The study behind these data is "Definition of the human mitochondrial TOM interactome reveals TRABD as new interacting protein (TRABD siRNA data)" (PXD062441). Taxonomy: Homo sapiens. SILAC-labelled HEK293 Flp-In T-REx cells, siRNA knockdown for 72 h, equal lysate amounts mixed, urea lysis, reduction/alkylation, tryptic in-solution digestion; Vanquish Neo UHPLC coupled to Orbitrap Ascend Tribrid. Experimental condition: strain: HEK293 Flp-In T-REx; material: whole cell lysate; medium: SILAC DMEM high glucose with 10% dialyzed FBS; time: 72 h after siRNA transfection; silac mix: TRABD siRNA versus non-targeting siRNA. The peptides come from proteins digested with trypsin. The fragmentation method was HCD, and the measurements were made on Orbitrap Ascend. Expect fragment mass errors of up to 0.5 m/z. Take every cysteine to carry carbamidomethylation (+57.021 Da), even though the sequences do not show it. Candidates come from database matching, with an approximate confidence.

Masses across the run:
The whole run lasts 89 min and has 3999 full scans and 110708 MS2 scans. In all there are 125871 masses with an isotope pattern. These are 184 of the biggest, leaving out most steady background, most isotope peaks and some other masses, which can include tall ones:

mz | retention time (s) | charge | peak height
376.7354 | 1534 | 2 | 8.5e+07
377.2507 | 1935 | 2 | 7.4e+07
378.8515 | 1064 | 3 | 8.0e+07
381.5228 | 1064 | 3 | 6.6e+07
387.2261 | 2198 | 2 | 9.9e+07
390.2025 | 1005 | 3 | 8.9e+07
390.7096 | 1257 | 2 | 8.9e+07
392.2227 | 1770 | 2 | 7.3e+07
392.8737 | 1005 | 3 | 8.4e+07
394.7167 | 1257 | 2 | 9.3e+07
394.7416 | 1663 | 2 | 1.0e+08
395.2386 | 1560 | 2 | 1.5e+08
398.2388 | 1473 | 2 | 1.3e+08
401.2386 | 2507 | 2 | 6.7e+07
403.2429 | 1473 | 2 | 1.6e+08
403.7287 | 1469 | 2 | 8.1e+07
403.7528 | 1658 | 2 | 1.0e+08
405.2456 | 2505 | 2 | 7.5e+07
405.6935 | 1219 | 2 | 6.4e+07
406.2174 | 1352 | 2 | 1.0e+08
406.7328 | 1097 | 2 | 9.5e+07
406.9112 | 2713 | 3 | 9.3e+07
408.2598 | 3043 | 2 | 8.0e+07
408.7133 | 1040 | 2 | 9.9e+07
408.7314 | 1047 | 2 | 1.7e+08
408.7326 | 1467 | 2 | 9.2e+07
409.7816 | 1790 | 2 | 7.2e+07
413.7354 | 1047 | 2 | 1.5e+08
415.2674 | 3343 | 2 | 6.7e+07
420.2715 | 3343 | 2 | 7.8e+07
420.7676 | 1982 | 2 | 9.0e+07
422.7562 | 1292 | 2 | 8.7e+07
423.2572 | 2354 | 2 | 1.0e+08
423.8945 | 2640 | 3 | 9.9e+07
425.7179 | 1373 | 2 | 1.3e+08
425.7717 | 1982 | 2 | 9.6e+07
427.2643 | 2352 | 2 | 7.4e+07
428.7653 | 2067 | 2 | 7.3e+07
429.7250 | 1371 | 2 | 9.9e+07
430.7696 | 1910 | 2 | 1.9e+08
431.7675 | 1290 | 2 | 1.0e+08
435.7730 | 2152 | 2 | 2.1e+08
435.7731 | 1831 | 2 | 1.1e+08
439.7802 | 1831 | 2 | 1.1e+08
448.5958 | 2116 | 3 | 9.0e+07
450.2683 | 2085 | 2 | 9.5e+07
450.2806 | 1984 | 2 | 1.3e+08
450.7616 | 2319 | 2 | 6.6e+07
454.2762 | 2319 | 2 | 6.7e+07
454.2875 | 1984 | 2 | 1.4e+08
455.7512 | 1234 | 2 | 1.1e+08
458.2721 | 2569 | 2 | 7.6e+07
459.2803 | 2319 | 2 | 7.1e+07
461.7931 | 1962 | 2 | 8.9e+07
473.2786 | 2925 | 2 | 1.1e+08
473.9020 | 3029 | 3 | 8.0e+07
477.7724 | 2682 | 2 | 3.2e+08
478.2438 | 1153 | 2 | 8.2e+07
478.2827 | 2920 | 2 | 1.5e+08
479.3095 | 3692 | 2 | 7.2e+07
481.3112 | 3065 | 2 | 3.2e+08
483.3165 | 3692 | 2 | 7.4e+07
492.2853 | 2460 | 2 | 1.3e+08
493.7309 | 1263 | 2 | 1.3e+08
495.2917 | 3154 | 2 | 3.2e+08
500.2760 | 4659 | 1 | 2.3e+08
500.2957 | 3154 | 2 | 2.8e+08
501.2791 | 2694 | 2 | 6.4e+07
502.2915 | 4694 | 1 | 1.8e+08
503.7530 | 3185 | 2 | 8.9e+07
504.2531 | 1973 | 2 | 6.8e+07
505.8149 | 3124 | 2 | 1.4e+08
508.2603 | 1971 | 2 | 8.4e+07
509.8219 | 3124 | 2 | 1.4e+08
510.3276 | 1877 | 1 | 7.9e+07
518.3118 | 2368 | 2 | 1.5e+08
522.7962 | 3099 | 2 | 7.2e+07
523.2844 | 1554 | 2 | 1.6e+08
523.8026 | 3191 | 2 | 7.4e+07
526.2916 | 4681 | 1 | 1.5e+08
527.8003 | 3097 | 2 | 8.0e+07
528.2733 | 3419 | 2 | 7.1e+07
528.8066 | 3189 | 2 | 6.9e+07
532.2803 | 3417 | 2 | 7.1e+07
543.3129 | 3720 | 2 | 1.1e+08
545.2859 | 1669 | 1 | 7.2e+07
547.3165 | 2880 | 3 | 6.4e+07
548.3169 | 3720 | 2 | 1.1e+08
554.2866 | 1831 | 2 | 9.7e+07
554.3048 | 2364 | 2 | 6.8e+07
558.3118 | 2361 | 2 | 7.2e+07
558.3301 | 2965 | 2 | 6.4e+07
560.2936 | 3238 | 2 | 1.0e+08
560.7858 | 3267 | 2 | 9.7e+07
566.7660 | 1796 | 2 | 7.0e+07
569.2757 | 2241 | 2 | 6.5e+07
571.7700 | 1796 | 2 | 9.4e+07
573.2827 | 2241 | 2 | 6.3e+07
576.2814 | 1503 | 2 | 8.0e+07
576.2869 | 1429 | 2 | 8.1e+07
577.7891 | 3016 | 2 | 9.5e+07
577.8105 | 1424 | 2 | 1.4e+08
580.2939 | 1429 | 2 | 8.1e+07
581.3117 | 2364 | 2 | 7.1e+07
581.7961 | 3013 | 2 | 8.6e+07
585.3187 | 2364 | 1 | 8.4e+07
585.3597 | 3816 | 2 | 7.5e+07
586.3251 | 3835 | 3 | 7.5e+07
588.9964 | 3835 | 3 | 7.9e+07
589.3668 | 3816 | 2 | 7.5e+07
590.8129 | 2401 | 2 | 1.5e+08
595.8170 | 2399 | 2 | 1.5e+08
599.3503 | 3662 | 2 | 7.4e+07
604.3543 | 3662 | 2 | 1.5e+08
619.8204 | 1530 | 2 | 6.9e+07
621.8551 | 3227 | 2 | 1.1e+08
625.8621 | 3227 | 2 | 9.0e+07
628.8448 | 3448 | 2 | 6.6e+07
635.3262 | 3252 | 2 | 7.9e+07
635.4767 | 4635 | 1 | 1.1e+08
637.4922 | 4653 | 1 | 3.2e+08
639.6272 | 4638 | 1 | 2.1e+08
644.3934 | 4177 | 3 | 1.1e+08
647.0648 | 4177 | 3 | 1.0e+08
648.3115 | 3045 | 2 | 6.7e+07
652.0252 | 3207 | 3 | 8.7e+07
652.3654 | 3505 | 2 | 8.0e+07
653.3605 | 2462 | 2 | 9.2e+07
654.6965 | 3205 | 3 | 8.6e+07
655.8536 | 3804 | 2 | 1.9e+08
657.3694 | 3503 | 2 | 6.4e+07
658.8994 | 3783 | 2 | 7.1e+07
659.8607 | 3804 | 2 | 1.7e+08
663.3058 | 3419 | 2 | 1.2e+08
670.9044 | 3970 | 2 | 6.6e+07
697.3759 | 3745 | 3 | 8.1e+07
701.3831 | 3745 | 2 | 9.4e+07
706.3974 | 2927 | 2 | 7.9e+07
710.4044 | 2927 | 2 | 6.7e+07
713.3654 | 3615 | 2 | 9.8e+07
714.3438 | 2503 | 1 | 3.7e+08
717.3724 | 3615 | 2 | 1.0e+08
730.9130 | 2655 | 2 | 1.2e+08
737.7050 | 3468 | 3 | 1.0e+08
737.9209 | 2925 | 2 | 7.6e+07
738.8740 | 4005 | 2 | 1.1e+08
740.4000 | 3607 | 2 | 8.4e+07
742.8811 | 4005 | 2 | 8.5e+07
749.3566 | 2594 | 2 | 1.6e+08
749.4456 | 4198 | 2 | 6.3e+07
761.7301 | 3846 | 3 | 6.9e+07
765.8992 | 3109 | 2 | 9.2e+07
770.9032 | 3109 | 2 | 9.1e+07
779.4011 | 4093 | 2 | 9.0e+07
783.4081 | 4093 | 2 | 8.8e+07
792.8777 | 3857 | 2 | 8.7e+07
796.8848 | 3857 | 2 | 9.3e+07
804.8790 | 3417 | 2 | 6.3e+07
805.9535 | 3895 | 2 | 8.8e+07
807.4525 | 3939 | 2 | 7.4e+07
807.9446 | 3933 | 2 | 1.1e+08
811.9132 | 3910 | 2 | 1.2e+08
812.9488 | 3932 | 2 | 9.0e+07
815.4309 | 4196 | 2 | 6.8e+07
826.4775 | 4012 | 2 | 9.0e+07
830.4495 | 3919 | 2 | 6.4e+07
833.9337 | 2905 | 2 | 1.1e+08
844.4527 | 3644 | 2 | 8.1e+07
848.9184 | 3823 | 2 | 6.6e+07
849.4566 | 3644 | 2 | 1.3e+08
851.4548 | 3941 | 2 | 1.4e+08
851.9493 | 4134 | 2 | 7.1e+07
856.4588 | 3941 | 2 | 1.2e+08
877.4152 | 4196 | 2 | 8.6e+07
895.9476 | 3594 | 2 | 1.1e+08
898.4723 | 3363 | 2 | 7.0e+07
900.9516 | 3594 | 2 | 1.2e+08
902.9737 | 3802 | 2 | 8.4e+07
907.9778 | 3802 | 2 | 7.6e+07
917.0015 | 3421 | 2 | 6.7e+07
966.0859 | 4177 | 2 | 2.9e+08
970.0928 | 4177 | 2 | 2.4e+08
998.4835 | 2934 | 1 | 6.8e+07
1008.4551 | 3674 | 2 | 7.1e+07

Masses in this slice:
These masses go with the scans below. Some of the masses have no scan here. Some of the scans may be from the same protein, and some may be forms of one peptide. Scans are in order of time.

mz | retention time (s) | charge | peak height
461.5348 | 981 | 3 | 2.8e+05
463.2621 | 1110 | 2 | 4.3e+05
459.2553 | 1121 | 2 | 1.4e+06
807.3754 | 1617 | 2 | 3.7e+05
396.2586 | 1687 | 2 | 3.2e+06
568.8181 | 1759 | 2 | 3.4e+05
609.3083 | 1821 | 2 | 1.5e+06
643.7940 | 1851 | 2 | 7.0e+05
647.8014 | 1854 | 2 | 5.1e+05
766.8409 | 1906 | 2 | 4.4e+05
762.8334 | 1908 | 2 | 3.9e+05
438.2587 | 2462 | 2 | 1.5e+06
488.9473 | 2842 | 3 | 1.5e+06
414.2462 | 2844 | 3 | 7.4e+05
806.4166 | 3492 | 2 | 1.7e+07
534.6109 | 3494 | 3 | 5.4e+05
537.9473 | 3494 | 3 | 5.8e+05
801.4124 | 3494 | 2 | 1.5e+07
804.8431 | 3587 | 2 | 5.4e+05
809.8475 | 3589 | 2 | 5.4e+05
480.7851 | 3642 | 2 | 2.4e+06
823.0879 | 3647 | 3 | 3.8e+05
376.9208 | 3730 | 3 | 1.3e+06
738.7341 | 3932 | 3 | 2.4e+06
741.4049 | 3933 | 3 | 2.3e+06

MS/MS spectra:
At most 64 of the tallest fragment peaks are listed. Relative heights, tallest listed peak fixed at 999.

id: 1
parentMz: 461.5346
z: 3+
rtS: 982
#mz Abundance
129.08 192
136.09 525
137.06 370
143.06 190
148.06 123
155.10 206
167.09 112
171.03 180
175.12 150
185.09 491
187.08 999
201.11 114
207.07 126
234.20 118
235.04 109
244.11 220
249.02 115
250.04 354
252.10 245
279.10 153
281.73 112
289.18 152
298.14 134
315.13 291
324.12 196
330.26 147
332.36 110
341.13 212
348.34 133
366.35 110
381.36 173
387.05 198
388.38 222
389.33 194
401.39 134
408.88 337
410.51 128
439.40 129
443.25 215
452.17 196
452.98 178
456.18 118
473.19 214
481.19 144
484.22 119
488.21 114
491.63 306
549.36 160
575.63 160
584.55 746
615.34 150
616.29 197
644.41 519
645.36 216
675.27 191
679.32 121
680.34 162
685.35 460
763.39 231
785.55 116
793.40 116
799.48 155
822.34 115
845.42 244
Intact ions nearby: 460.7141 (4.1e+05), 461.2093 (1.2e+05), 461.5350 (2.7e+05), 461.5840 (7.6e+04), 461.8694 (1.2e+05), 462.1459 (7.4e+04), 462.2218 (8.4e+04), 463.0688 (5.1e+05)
Matches:
1. TIADHCPDSACK(+8) [confident]
Source protein: Catenin alpha-1 (CTNNA1, P35221)
Identified fragments:
- y1+, 155.10
- a2+, 187.08
- y2-NH3+, 298.14
- y2+, 315.13
- y4+, 473.19
- y8++, 491.63
- y9++, 549.36
- y10++, 584.55
- y6+, 685.35
- y7+, 845.42

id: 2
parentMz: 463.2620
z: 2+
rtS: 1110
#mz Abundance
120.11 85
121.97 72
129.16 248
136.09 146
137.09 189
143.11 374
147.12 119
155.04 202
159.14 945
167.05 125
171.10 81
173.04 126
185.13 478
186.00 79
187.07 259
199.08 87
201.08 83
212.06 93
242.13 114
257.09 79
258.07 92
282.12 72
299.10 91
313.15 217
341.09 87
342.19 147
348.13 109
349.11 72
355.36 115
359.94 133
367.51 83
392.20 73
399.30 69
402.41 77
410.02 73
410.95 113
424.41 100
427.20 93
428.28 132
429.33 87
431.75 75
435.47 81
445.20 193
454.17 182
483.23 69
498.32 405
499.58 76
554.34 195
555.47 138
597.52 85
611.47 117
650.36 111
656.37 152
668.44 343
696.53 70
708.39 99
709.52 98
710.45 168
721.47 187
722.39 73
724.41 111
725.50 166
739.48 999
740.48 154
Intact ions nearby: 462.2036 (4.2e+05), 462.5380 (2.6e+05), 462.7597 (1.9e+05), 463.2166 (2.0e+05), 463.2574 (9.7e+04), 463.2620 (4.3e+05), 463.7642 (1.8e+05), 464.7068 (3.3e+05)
Matches:
1. SVAGIGQTGK(+8) [confident]
Source protein: Scavenger receptor class B member 1 (SCARB1, Q8WTV0)
Identified fragments:
- y1-H2O+, 137.09
- y1+, 155.04
- a2+, 159.14
- b2+, 187.07
- y2+, 212.06
- b3+, 258.07
- y3+, 313.15
- b5+, 428.28
- y5+, 498.32
- y6+, 611.47
- y7-H2O+, 650.36
- y7+, 668.44
- b8-H2O+, 696.53
- y8-H2O+, 721.47
- y8+, 739.48
- y8+ M+1, 740.48

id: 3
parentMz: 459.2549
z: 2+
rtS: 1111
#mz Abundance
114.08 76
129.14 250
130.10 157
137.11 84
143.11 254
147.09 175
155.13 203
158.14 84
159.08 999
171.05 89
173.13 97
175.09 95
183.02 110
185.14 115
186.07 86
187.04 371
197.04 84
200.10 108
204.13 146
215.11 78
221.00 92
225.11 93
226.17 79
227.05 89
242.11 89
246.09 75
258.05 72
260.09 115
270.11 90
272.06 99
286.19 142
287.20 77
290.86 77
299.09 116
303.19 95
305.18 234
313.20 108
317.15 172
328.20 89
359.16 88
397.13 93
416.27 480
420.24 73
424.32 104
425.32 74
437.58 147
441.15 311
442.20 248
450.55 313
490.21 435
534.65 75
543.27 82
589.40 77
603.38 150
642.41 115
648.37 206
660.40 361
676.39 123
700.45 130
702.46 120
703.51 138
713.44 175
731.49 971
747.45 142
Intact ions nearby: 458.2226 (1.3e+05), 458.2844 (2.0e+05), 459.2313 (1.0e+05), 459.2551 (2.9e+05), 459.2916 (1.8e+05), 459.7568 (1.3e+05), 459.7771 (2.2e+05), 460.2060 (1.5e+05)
Against scan 2, this peptide measures about 8.01 Da lighter. Recurring here: scan 2's b2+ and b3+. Shifted by that mass: that scan's y1+ to 147.09, y2+ to 204.13, y3+ to 305.18, y5+ to 490.21, y6+ to 603.38.
Matches:
1. SVAGIGQTGK [confident]
Source protein: Scavenger receptor class B member 1 (SCARB1, Q8WTV0)
Identified fragments:
- y1-H2O+, 129.14
- y1+, 147.09
- a2+, 159.08
- b2+, 187.04
- y2+, 204.13
- y5++, 246.09
- b3+, 258.05
- y3+, 305.18
- prec-H2O++, 450.55
- y5+, 490.21
- y6+, 603.38
- y7+, 660.40
- y8+, 731.49

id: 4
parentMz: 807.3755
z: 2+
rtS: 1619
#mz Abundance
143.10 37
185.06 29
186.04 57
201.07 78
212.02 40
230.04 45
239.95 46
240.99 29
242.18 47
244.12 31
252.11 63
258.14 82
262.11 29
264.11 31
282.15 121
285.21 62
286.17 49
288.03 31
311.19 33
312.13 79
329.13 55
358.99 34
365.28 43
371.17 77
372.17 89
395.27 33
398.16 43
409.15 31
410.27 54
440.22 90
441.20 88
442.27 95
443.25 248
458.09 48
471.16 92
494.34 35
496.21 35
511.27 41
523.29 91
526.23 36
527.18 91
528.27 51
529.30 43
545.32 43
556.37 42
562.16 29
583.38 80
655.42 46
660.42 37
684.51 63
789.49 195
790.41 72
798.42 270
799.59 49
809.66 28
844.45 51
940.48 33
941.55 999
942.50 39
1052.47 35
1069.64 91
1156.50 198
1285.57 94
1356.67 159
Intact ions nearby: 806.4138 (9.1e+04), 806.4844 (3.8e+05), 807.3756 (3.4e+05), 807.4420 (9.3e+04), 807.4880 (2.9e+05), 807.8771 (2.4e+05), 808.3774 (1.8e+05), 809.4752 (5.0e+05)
Matches:
1. QEAESQPCTSTLPR(+10) [confident]
Source protein: Protein lin-28 homolog B (LIN28B, Q6ZN17)
Identified fragments:
- y1+, 185.06
- a2+, 230.04
- b2+, 258.14
- y2-H2O+, 264.11
- y2+, 282.15
- b3-H2O+, 311.19
- b3-NH3+, 312.13
- b3+, 329.13
- y3+, 395.27
- b4-H2O+, 440.22
- b4+, 458.09
- y8++, 471.16
- y4+, 496.21
- b5-H2O+, 527.18
- b5+, 545.32
- y5+, 583.38
- b6-H2O+, 655.42
- y6+, 684.51
- prec-H2O++, 798.42
- y7+, 844.45
- y8+, 941.55
- y8+ M+1, 942.50
- y9-NH3+, 1052.47
- y9+, 1069.64
- y10+, 1156.50
- y11+, 1285.57
- y12+, 1356.67

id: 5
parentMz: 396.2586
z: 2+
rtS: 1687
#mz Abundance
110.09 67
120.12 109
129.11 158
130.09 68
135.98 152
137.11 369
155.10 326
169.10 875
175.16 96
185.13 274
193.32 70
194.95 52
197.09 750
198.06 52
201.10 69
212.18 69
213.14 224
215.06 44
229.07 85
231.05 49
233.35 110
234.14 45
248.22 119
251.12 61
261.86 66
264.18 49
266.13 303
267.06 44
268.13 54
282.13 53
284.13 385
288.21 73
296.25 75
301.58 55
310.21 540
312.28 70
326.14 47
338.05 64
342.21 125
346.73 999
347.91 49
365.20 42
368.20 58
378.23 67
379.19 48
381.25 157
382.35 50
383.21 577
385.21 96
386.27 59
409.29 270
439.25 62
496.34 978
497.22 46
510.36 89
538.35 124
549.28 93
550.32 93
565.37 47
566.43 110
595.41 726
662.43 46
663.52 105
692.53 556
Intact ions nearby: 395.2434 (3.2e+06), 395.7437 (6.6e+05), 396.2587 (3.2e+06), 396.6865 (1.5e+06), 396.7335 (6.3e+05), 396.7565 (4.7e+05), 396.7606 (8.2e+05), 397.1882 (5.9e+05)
Matches:
1. VPVIVEK(+8) [confident]
Source protein: Gamma-aminobutyric acid receptor-associated protein-like 2 (GABARAPL2, P60520) (or a close relative)
Identified fragments:
- y1-H2O+, 137.11
- y1+, 155.10
- a2+, 169.10
- b2+, 197.09
- a3+, 268.13
- y2+, 284.13
- b3+, 296.25
- y6++, 346.73
- y3-H2O+, 365.20
- a4+, 381.25
- y3+, 383.21
- b4+, 409.29
- y4+, 496.34
- y4+ M+1, 497.22
- y5+, 595.41
- y6+, 692.53

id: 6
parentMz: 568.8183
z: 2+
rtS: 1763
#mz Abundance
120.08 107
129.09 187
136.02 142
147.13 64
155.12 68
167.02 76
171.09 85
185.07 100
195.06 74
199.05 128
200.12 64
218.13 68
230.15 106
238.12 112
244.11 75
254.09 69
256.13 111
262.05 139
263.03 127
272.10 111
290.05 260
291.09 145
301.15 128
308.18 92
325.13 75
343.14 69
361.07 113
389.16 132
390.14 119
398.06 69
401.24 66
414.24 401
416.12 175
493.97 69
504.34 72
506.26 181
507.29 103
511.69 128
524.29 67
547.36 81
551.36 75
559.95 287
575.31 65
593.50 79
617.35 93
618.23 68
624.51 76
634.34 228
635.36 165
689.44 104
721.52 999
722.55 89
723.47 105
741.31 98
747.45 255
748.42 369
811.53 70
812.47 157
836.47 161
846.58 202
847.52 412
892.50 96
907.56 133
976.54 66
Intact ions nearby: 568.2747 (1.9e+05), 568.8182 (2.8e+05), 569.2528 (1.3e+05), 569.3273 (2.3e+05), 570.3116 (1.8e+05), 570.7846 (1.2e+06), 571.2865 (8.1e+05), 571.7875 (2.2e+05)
Matches:
1. KTGEFAIVSGK [confident]
Source protein: Pancreatic lipase-related protein 3 (PNLIPRP3, Q17RR3)
Identified fragments:
- imm. F, 120.08
- y1-H2O+, 129.09
- y1+, 147.13
- b2+, 230.15
- b4-H2O+, 398.06
- b4+, 416.12
- prec-H2O++, 559.95
- b6-NH3+, 617.35
- b6+, 634.34
- y7+, 721.52
- y7+ M+1, 722.55
- b7+, 747.45
- b8+, 846.58
- y9+, 907.56

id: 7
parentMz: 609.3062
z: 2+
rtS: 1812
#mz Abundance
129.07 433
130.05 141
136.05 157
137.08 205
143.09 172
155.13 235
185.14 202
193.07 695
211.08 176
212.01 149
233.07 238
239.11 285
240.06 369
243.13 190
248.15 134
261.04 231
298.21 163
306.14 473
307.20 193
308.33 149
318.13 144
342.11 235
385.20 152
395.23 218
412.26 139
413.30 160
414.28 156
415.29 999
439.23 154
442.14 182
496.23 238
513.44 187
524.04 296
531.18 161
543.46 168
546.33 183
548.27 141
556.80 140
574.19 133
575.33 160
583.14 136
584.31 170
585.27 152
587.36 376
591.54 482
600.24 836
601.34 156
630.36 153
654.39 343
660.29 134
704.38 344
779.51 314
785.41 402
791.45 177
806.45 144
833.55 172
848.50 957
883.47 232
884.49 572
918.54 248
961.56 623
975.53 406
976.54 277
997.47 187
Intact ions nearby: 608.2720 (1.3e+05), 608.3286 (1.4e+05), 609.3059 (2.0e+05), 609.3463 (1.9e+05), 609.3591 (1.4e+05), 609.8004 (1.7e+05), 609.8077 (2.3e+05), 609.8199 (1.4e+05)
Matches:
1. QQIGSSAMPYK(+8) [confident]
Source protein: Adenylosuccinate lyase (ADSL, P30566)
Identified fragments:
- imm. Y, 136.05
- y1-H2O+, 137.08
- y1+, 155.13
- b2-H2O+, 239.11
- b2-NH3+, 240.06
- y2+, 318.13
- y3+, 415.29
- b5-H2O+, 496.23
- y4+, 546.33
- b6-NH3+, 584.31
- prec-H2O++, 600.24
- b7-H2O+, 654.39
- y6+, 704.38
- b8-H2O+, 785.41
- y7+, 791.45
- y8+, 848.50
- b9-NH3+, 883.47
- y9+, 961.56

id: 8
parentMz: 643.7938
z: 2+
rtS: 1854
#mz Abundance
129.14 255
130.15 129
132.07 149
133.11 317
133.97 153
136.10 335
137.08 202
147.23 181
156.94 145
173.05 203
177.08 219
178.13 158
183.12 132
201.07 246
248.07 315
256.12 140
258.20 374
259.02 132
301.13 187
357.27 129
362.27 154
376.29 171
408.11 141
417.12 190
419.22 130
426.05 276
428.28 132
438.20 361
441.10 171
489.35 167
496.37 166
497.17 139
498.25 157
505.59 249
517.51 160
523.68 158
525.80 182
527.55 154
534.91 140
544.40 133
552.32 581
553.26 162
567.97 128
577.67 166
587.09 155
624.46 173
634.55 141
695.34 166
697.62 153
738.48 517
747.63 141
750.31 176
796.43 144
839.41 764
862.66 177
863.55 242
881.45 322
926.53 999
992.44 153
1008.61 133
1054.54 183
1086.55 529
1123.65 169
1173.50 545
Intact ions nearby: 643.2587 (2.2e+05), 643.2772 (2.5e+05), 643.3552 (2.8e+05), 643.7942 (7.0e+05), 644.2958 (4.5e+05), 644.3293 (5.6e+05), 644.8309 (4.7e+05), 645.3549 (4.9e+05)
Matches:
1. LSCSTWNYQK [confident]
Source protein: WD repeat-containing protein 36 (WDR36, Q8NI36)
Identified fragments:
- y1-H2O+, 129.14
- imm. Y, 136.10
- y1+, 147.23
- a2+, 173.05
- b2-H2O+, 183.12
- b2+, 201.07
- y2-NH3+, 258.20
- y3+, 438.20
- y4+, 552.32
- y4+ M+1, 553.26
- y5+, 738.48
- y6+, 839.41
- y7+, 926.53
- y8+, 1086.55
- y9+, 1173.50

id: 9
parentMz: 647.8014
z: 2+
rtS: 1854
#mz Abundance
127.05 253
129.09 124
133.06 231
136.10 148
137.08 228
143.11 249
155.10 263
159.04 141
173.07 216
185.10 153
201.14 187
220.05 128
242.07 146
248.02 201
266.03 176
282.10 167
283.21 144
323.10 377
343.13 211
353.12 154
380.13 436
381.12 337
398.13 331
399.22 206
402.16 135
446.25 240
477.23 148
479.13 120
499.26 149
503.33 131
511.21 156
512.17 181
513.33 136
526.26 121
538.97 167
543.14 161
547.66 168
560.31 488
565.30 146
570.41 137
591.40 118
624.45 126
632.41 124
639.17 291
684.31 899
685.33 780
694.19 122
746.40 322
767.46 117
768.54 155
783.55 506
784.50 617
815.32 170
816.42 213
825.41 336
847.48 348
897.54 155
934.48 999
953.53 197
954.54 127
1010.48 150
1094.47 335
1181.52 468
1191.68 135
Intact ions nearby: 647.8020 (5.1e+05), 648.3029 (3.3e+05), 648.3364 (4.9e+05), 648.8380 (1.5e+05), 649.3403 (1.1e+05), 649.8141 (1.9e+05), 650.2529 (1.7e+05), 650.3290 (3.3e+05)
Against scan 8, this peptide measures about 8.02 Da heavier. The peaks in common include scan 8's b2+. Shifted by that mass: scan 8's y1+ to 155.10, y3+ to 446.25, y4+ to 560.31, y5+ to 746.40, y6+ to 847.48.
Matches:
1. LSCSTWNYQK(+8) [confident]
Source protein: WD repeat-containing protein 36 (WDR36, Q8NI36)
Identified fragments:
- imm. Y, 136.10
- y1-H2O+, 137.08
- y1+, 155.10
- imm. W, 159.04
- a2+, 173.07
- b2+, 201.14
- y2+, 283.21
- b3-H2O+, 343.13
- y3+, 446.25
- y4+, 560.31
- y9++, 591.40
- y5+, 746.40
- y6+, 847.48
- y7+, 934.48
- y8+, 1094.47
- y9+, 1181.52

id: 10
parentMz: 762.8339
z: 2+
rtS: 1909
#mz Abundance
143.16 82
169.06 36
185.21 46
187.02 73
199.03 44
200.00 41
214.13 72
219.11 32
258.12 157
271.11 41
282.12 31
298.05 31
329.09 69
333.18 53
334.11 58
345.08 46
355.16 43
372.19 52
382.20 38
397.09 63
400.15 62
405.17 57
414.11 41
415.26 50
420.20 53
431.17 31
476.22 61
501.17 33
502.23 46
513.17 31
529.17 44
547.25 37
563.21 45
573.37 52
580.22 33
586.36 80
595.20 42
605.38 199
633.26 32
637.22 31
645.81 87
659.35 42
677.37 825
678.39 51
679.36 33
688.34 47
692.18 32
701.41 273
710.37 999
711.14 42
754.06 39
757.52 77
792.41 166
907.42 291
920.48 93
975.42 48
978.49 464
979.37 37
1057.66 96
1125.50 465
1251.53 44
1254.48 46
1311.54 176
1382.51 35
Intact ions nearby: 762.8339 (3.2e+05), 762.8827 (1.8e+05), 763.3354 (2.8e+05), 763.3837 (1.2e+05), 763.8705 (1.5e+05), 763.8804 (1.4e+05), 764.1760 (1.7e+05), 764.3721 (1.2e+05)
Matches:
1. AAAGEFADDPCSSVK [confident]
Source protein: Catenin alpha-1 (CTNNA1, P35221)
Identified fragments:
- b2+, 143.16
- b3+, 214.13
- b4+, 271.11
- y3+, 333.18
- a5+, 372.19
- b5-H2O+, 382.20
- b5+, 400.15
- y4+, 420.20
- b6-H2O+, 529.17
- b6+, 547.25
- y5+, 580.22
- y6-H2O+, 659.35
- y6+, 677.37
- y6+ M+1, 678.39
- y7+, 792.41
- y8+, 907.42
- y9+, 978.49
- y9+ M+1, 979.37
- y10+, 1125.50
- a13+, 1251.53
- y11+, 1254.48
- y12+, 1311.54

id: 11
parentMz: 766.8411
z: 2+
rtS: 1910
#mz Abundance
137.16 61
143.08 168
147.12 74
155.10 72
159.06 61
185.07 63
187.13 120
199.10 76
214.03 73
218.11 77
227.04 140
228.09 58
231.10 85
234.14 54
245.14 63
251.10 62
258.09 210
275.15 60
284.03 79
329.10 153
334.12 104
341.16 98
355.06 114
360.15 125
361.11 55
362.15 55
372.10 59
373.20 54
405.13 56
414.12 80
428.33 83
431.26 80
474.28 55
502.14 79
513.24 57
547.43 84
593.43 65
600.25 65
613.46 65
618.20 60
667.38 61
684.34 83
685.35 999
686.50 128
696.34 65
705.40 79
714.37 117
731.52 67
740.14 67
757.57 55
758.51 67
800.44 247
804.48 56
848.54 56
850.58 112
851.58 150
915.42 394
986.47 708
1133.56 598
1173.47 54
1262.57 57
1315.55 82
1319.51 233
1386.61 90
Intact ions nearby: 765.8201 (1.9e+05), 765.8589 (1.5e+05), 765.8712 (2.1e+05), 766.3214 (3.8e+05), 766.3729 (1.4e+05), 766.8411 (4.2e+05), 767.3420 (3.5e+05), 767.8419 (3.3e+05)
Compared with scan 10, this peptide measures about 8.01 Da heavier. The peaks in common include that scan's b2+, b3+ and b6+. Shifted by that mass: that scan's y3+ to 341.16, y4+ to 428.33, y6+ to 685.35, y7+ to 800.44, y8+ to 915.42.
Matches:
1. AAAGEFADDPCSSVK(+8) [confident]
Source protein: Catenin alpha-1 (CTNNA1, P35221)
Identified fragments:
- y1-H2O+, 137.16
- b2+, 143.08
- y1+, 155.10
- b3+, 214.03
- y3+, 341.16
- y4+, 428.33
- b6+, 547.43
- b7-H2O+, 600.25
- b7+, 618.20
- y6-H2O+, 667.38
- y6+, 685.35
- y6+ M+1, 686.50
- a8+, 705.40
- y14++, 731.52
- y7+, 800.44
- y8+, 915.42
- y9+, 986.47
- y10+, 1133.56
- y11+, 1262.57
- y12+, 1319.51

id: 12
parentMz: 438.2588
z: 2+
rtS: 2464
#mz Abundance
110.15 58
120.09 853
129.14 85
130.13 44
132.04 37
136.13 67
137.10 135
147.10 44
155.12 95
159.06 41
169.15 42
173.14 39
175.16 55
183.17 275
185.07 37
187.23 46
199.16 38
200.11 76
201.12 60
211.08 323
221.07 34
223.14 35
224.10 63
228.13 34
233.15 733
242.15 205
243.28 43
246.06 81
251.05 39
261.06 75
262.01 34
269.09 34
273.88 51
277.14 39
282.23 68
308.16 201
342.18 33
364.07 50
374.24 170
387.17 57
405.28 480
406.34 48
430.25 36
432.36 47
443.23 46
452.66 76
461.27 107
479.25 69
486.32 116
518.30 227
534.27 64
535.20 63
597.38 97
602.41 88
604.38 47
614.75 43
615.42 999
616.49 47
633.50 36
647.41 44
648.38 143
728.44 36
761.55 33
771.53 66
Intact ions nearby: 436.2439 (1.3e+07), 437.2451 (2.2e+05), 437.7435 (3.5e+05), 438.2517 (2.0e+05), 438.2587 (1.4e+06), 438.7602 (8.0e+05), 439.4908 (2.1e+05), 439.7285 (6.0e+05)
Matches:
1. FIPLYSK(+8) [confident]
Source protein: Ubiquitin carboxyl-terminal hydrolase 10 (USP10, Q14694)
Identified fragments:
- imm. Y, 136.13
- y1-H2O+, 137.10
- y1+, 155.12
- y2-H2O+, 224.10
- a2+, 233.15
- y2+, 242.15
- b2+, 261.06
- y5++, 308.16
- y3-H2O+, 387.17
- y3+, 405.28
- y3+ M+1, 406.34
- y4+, 518.30
- y5-H2O+, 597.38
- y5+, 615.42
- y6+, 728.44

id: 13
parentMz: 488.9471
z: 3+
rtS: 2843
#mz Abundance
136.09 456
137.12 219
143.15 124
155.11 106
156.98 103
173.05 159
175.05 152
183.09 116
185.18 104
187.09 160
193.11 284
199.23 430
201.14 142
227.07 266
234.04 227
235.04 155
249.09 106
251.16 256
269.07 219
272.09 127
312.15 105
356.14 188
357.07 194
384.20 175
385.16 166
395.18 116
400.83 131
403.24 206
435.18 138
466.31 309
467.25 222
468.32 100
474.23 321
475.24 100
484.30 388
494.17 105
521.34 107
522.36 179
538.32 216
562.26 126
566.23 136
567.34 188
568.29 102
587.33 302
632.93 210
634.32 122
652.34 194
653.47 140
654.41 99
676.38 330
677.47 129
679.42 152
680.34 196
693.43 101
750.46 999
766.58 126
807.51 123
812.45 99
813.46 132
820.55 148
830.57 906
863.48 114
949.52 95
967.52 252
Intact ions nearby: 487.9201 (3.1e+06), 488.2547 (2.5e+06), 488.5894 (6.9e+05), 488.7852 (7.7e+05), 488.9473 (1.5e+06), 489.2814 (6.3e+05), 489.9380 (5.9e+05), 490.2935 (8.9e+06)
Matches:
1. ISAILHPSTYLNK(+8) [confident]
Source protein: WD repeat-containing protein 36 (WDR36, Q8NI36)
Identified fragments:
- imm. Y, 136.09
- y1+, 155.11
- a2+, 173.05
- b2-H2O+, 183.09
- b2+, 201.14
- y2-H2O+, 251.16
- y2+, 269.07
- b3+, 272.09
- y8++, 484.30
- y11++, 632.93
- y12++, 676.38
- y7+, 830.57
- y8+, 967.52

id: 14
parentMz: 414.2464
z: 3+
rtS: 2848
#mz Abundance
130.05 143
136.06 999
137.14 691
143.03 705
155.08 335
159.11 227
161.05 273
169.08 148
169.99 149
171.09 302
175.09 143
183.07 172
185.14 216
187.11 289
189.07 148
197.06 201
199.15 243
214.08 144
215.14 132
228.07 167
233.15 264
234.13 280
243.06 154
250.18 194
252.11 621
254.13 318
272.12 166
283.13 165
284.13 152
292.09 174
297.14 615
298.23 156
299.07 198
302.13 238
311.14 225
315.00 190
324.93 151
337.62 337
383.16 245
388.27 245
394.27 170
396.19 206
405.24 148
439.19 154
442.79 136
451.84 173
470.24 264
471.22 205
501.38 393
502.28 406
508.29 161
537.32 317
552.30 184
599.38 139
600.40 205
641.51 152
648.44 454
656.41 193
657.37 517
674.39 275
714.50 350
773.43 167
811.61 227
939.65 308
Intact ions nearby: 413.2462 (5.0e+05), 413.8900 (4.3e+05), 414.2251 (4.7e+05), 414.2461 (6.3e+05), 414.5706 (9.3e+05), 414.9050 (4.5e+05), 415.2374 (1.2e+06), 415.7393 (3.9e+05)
Matches:
1. STIGAYFLK(+8)PK(+8) [confident]
Source protein: WD repeat-containing protein 36 (WDR36, Q8NI36)
Identified fragments:
- imm. Y, 136.06
- y1+, 155.08
- a2+, 161.05
- b2-H2O+, 171.09
- b2+, 189.07
- y2-H2O+, 234.13
- y2+, 252.11
- b6++, 297.14
- b3+, 302.13
- y5++, 324.93
- y3+, 388.27
- y8++, 470.24
- y4+, 501.38
- y5+, 648.44
- y6+, 811.61
- y8+, 939.65

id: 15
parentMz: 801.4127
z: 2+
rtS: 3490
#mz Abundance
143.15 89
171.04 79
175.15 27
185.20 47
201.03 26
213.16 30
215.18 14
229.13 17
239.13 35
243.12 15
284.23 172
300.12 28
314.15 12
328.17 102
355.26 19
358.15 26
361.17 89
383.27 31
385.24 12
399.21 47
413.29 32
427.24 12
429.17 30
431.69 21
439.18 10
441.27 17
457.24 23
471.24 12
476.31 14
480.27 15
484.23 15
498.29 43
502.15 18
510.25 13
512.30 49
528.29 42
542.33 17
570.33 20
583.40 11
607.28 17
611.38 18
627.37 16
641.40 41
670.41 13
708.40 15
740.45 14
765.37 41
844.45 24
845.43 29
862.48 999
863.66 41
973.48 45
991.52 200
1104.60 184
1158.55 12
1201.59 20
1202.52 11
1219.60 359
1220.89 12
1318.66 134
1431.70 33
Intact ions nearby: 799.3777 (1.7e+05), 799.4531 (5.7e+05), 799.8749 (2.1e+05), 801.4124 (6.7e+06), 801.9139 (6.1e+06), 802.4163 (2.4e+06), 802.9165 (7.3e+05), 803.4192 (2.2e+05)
Matches:
1. AVLVDLEPGTMDSVR [confident]
Source protein: Tubulin beta-4B chain (TUBB4B, P68371) (or a close relative)
Identified fragments:
- a2+, 143.15
- b2+, 171.04
- y1+, 175.15
- b3+, 284.23
- y3+, 361.17
- b4+, 383.27
- y8++, 431.69
- y4+, 476.31
- b5+, 498.29
- y5+, 607.28
- b7+, 740.45
- y7+, 765.37
- y8-H2O+, 844.45
- y8-NH3+, 845.43
- y8+, 862.48
- y8+ M+1, 863.66
- y9-H2O+, 973.48
- y9+, 991.52
- y10+, 1104.60
- y11+, 1219.60
- y12+, 1318.66
- y13+, 1431.70

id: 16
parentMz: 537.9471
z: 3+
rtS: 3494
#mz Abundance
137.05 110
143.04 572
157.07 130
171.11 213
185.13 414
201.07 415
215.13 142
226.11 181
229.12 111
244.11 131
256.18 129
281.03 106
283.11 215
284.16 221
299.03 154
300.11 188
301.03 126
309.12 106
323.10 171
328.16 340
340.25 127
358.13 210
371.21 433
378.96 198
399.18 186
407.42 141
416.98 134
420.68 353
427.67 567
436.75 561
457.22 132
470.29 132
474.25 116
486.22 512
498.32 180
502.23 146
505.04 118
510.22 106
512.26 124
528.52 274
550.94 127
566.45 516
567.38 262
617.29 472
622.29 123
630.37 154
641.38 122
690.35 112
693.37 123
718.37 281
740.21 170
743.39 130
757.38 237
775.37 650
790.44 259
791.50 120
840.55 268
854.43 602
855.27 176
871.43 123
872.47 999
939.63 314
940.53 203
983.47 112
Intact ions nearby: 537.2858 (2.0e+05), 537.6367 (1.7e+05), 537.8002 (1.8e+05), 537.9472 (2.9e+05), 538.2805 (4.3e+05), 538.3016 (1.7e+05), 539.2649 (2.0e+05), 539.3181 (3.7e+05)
Compared with scan 15, the neutral mass is about 10.01 Da heavier. Shared peaks include that scan's b2+ and b5+. Moved by the same mass: scan 15's y1+ to 185.13, y3+ to 371.21, y4+ to 486.22, y5+ to 617.29, y7+ to 775.37.
Matches:
1. AVLVDLEPGTMDSVR(+10) [confident]
Source protein: Tubulin beta-4B chain (TUBB4B, P68371) (or a close relative)
Identified fragments:
- a2+, 143.04
- b2+, 171.11
- y1+, 185.13
- a3+, 256.18
- y2+ or b3+, 284.16
- y5++, 309.12
- y3+, 371.21
- y8++, 436.75
- a5+, 470.29
- y4+, 486.22
- b5+, 498.32
- y5+, 617.29
- y6+, 718.37
- y7-H2O+, 757.38
- y7+, 775.37
- y8+, 872.47
- y9-H2O+, 983.47

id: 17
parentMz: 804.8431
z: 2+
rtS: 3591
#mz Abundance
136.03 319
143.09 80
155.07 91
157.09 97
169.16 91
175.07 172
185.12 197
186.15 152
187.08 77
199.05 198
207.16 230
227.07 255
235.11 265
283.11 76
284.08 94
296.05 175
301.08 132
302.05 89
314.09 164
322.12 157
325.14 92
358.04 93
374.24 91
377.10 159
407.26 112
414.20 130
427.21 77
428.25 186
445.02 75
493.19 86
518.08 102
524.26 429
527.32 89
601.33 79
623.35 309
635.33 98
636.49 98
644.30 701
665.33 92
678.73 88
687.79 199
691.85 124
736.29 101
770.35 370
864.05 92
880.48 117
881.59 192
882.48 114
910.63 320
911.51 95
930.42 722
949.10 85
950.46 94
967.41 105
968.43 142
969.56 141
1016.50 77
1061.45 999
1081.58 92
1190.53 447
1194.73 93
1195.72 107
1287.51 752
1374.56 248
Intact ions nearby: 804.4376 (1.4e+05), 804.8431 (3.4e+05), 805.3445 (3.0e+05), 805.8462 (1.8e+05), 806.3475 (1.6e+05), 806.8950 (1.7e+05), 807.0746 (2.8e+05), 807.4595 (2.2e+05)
Matches:
1. YASPEMCFVFSDR [confident]
Source protein: Adenylosuccinate lyase (ADSL, P30566)
Identified fragments:
- y1-H2O+, 157.09
- y1+, 175.07
- a2+, 207.16
- b2+, 235.11
- b3+, 322.12
- y3+, 377.10
- y4+, 524.26
- y5+, 623.35
- y10++, 644.30
- y11++, 687.79
- y6+, 770.35
- y7+, 930.42
- b8-H2O+, 968.43
- y8+, 1061.45
- y9+, 1190.53
- y10+, 1287.51
- y11+, 1374.56

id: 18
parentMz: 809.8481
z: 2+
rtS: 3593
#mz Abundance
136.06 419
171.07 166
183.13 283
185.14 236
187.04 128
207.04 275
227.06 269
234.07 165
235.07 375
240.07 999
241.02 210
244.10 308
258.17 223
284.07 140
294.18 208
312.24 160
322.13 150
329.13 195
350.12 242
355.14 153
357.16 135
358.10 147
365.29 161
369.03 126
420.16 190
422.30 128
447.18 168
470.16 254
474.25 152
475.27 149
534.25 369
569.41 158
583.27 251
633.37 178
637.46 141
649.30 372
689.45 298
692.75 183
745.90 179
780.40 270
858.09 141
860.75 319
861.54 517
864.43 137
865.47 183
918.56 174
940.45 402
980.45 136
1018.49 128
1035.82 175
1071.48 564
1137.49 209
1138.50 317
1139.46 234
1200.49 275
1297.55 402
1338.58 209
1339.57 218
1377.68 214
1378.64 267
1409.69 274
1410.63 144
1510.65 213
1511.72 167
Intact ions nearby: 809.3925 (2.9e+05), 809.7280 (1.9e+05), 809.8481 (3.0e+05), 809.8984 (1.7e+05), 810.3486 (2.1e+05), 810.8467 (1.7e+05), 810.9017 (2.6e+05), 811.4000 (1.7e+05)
Relative to scan 17, this peptide measures about 10.01 Da heavier. The peaks in common include that scan's b2+ and b3+. Moved by the same mass: scan 17's y1+ to 185.14, y4+ to 534.25, y5+ to 633.37, y6+ to 780.40, y7+ to 940.45.
Matches:
1. YASPEMCFVFSDR(+10) [confident]
Source protein: Adenylosuccinate lyase (ADSL, P30566)
Identified fragments:
- y1+, 185.14
- a2+, 207.04
- b2+, 235.07
- a3+, 294.18
- b3+, 322.13
- y4+, 534.25
- y5+, 633.37
- y10++, 649.30
- y11++, 692.75
- y6+, 780.40
- y7+, 940.45
- y8+, 1071.48
- y9+, 1200.49
- y10+, 1297.55

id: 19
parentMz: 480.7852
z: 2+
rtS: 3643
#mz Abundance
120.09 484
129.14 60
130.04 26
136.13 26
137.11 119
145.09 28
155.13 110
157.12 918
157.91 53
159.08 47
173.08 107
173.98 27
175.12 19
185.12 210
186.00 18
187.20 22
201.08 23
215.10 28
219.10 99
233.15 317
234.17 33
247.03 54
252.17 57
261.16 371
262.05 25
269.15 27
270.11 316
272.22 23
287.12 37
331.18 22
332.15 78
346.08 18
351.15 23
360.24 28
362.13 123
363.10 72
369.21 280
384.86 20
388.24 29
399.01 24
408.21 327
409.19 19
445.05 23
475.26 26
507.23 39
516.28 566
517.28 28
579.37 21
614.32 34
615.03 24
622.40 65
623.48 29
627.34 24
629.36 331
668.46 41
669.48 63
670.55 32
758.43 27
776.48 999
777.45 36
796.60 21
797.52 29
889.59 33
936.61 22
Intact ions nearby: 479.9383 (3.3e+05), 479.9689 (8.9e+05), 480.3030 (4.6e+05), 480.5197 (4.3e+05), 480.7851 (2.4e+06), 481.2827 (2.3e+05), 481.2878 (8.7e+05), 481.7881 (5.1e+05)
Matches:
1. AIFLFVDK(+8) [confident]
Source protein: Gamma-aminobutyric acid receptor-associated protein-like 2 (GABARAPL2, P60520)
Identified fragments:
- imm. F, 120.09
- y1-H2O+, 137.11
- y1+, 155.13
- a2+, 157.12
- b2+, 185.12
- y2-H2O+, 252.17
- y2+, 270.11
- b3+, 332.15
- y3-H2O+, 351.15
- y3+, 369.21
- y4+, 516.28
- y4+ M+1, 517.28
- y5+, 629.36
- y6-H2O+, 758.43
- y6+, 776.48
- y6+ M+1, 777.45
- y7+, 889.59

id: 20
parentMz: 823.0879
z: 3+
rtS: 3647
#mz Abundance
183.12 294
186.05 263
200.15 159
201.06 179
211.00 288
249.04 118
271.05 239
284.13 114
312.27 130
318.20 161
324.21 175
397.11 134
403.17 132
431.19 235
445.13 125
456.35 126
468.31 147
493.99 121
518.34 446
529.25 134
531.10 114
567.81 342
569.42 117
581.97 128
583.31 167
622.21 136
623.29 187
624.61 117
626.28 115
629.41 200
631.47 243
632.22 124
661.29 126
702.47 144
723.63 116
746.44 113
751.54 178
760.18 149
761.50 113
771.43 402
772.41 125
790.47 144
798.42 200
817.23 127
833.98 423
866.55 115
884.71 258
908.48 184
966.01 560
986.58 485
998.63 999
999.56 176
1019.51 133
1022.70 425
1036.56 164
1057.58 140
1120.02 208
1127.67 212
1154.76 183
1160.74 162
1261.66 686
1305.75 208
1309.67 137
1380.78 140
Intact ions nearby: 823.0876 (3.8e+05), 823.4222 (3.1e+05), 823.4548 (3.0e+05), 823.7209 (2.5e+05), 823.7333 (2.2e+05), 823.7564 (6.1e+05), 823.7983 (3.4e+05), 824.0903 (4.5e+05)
Matches:
1. NVPILYTASQACLQHPDVAAYK(+8) [confident]
Source protein: Catenin alpha-1 (CTNNA1, P35221)
Identified fragments:
- a2+, 186.05
- y2+, 318.20
- y7+, 771.43
- y7+ M+1, 772.41
- y14++, 798.42
- prec-H2O+++, 817.23
- y15++, 833.98
- y16++, 884.71
- y8+, 908.48
- y17++, 966.01
- y9-NH3+, 1019.51
- y18++, 1022.70
- y9+, 1036.56
- y20++, 1127.67
- y11+, 1309.67
- y12+, 1380.78

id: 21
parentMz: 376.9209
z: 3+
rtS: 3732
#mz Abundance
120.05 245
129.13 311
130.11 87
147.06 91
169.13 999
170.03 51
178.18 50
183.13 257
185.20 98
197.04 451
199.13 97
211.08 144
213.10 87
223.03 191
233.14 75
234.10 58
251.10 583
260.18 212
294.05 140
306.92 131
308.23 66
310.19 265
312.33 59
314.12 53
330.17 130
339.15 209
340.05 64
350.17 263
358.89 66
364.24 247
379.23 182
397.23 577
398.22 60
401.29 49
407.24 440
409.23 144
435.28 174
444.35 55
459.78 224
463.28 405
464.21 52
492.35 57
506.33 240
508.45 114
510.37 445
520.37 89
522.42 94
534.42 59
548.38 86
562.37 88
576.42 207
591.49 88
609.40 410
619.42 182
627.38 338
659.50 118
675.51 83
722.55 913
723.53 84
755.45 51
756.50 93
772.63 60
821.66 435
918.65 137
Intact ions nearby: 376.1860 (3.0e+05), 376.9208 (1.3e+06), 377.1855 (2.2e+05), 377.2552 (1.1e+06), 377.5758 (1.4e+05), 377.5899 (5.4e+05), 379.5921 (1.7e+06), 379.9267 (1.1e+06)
Matches:
1. LPPVLVLHLK [confident]
Source protein: Ubiquitin carboxyl-terminal hydrolase 10 (USP10, Q14694)
Identified fragments:
- y1-H2O+, 129.13
- y1+, 147.06
- a2+, 183.13
- y3++, 199.13
- b2+, 211.08
- y2+, 260.18
- y8+++, 306.92
- b3+, 308.23
- b6++, 310.19
- y3-H2O+ or a4+, 379.23
- y3+, 397.23
- y3+ M+1, 398.22
- b4+, 407.24
- b8++, 435.28
- y8++, 459.78
- y9++, 508.45
- y4+, 510.37
- b5+, 520.37
- y5+, 609.40
- b6+, 619.42
- y6+, 722.55
- y6+ M+1, 723.53
- y7+, 821.66
- y8+, 918.65

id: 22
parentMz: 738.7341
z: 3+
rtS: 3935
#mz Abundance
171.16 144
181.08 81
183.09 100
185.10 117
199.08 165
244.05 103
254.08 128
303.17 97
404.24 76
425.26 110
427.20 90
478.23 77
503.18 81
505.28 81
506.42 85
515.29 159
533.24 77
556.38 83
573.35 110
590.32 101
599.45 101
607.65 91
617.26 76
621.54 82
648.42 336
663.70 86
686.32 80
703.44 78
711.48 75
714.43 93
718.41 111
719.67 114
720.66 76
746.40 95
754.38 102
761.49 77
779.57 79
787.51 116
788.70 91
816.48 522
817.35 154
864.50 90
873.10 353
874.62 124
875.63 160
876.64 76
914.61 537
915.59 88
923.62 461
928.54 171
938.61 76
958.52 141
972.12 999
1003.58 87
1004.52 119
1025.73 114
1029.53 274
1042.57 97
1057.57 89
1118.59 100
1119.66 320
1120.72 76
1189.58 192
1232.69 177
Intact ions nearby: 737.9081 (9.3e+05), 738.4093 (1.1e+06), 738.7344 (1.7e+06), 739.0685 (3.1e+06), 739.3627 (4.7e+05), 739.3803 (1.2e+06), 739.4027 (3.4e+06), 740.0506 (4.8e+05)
Matches:
1. ASLPTLGFTHFQPAQLTTVGK [confident]
Source protein: Adenylosuccinate lyase (ADSL, P30566)
Identified fragments:
- y3+, 303.17
- y4+, 404.24
- y5+, 505.28
- y18+++, 648.42
- y19+++, 686.32
- y13++, 714.43
- y7+, 746.40
- b8+, 787.51
- y15++, 816.48
- y16++, 873.10
- y9+, 914.61
- y9+ M+1, 915.59
- y17++, 923.62
- y18++, 972.12
- b10+ or b20-H2O++, 1025.73
- y10+, 1042.57
- y11+, 1189.58

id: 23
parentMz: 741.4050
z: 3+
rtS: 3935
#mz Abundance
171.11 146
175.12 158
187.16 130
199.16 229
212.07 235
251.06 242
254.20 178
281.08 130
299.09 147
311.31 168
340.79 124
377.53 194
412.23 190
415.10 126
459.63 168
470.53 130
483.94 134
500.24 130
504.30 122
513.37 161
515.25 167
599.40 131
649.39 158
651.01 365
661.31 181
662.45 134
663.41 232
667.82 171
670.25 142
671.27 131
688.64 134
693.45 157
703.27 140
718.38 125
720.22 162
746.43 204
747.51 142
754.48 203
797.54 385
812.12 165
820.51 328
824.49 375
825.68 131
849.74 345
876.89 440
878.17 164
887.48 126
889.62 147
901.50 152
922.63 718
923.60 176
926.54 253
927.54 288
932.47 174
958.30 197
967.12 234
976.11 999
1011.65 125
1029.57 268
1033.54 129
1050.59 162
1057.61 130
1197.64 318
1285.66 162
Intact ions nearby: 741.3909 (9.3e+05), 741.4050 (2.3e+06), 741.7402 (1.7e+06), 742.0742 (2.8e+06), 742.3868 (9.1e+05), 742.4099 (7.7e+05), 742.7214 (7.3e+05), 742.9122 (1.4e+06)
Against scan 22, this peptide measures about 8.01 Da heavier. Shifted by that mass: scan 22's y3+ to 311.31, y4+ to 412.23, y7+ to 754.48, y9+ to 922.63, y10+ to 1050.59.
Matches:
1. ASLPTLGFTHFQPAQLTTVGK(+8) [confident]
Source protein: Adenylosuccinate lyase (ADSL, P30566)
Identified fragments:
- y2+, 212.07
- b3-H2O+, 254.20
- y3+, 311.31
- y4+, 412.23
- b10-H2O++, 504.30
- y5+ or b10++, 513.37
- y11++, 599.40
- b12++, 651.01
- y12++, 667.82
- y13++, 718.38
- y7+, 754.48
- y15++, 820.51
- y16++, 876.89
- y9+, 922.63
- y9+ M+1, 923.60
- y17++, 927.54
- y18++, 976.11
- y10+, 1050.59
- y11+, 1197.64

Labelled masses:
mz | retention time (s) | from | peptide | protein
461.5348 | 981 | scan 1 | TIADHCPDSACK(+8) | CTNNA1
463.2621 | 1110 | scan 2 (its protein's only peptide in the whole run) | SVAGIGQTGK(+8) | SCARB1 (rests on one peptide)
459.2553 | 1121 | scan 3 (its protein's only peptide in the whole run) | SVAGIGQTGK | SCARB1 (rests on one peptide)
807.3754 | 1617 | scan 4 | QEAESQPCTSTLPR(+10) | LIN28B
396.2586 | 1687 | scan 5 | VPVIVEK(+8) | GABARAPL2 (or a close relative)
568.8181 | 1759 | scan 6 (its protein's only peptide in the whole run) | KTGEFAIVSGK | PNLIPRP3 (rests on one peptide)
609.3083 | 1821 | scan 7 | QQIGSSAMPYK(+8) | ADSL
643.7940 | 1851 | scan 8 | LSCSTWNYQK | WDR36
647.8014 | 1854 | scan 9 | LSCSTWNYQK(+8) | WDR36
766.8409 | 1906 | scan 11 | AAAGEFADDPCSSVK(+8) | CTNNA1
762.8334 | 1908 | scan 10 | AAAGEFADDPCSSVK | CTNNA1
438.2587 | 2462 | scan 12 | FIPLYSK(+8) | USP10
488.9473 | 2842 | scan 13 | ISAILHPSTYLNK(+8) | WDR36
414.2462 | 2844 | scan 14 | STIGAYFLK(+8)PK(+8) | WDR36
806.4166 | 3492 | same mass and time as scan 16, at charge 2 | AVLVDLEPGTMDSVR(+10) | TUBB4B (or a close relative)
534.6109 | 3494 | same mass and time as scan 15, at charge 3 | AVLVDLEPGTMDSVR | TUBB4B (or a close relative)
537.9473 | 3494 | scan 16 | AVLVDLEPGTMDSVR(+10) | TUBB4B (or a close relative)
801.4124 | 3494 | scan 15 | AVLVDLEPGTMDSVR | TUBB4B (or a close relative)
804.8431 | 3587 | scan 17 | YASPEMCFVFSDR | ADSL
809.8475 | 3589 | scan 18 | YASPEMCFVFSDR(+10) | ADSL
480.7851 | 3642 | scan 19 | AIFLFVDK(+8) | GABARAPL2
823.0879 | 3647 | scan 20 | NVPILYTASQACLQHPDVAAYK(+8) | CTNNA1
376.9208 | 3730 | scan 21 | LPPVLVLHLK | USP10
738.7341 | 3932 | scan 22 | ASLPTLGFTHFQPAQLTTVGK | ADSL
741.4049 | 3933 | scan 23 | ASLPTLGFTHFQPAQLTTVGK(+8) | ADSL

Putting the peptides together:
- Scans 1, 10, 11 and 20: 3 peptides of Catenin alpha-1 (CTNNA1, P35221). These scans cover residues 106-120, 217-238 and 762-773 of its 906 residues.
- Scans 5 and 19: 2 peptides of Gamma-aminobutyric acid receptor-associated protein-like 2 (GABARAPL2, P60520). These scans cover residues 29-35 and 75-82 of its 117 residues. 1 of the peptides could also come from a close relative.
- Scans 7, 17, 18, 22 and 23: 3 peptides of Adenylosuccinate lyase (ADSL, P30566). These scans cover residues 21-33, 150-170 and 285-295 of its 484 residues.
- Scans 8, 9, 13 and 14: 3 peptides of WD repeat-containing protein 36 (WDR36, Q8NI36). These scans cover residues 151-163 and 412-432 of its 895 residues.
- Scans 12 and 21: 2 peptides of Ubiquitin carboxyl-terminal hydrolase 10 (USP10, Q14694). These scans cover residues 445-451 and 678-687 of its 798 residues.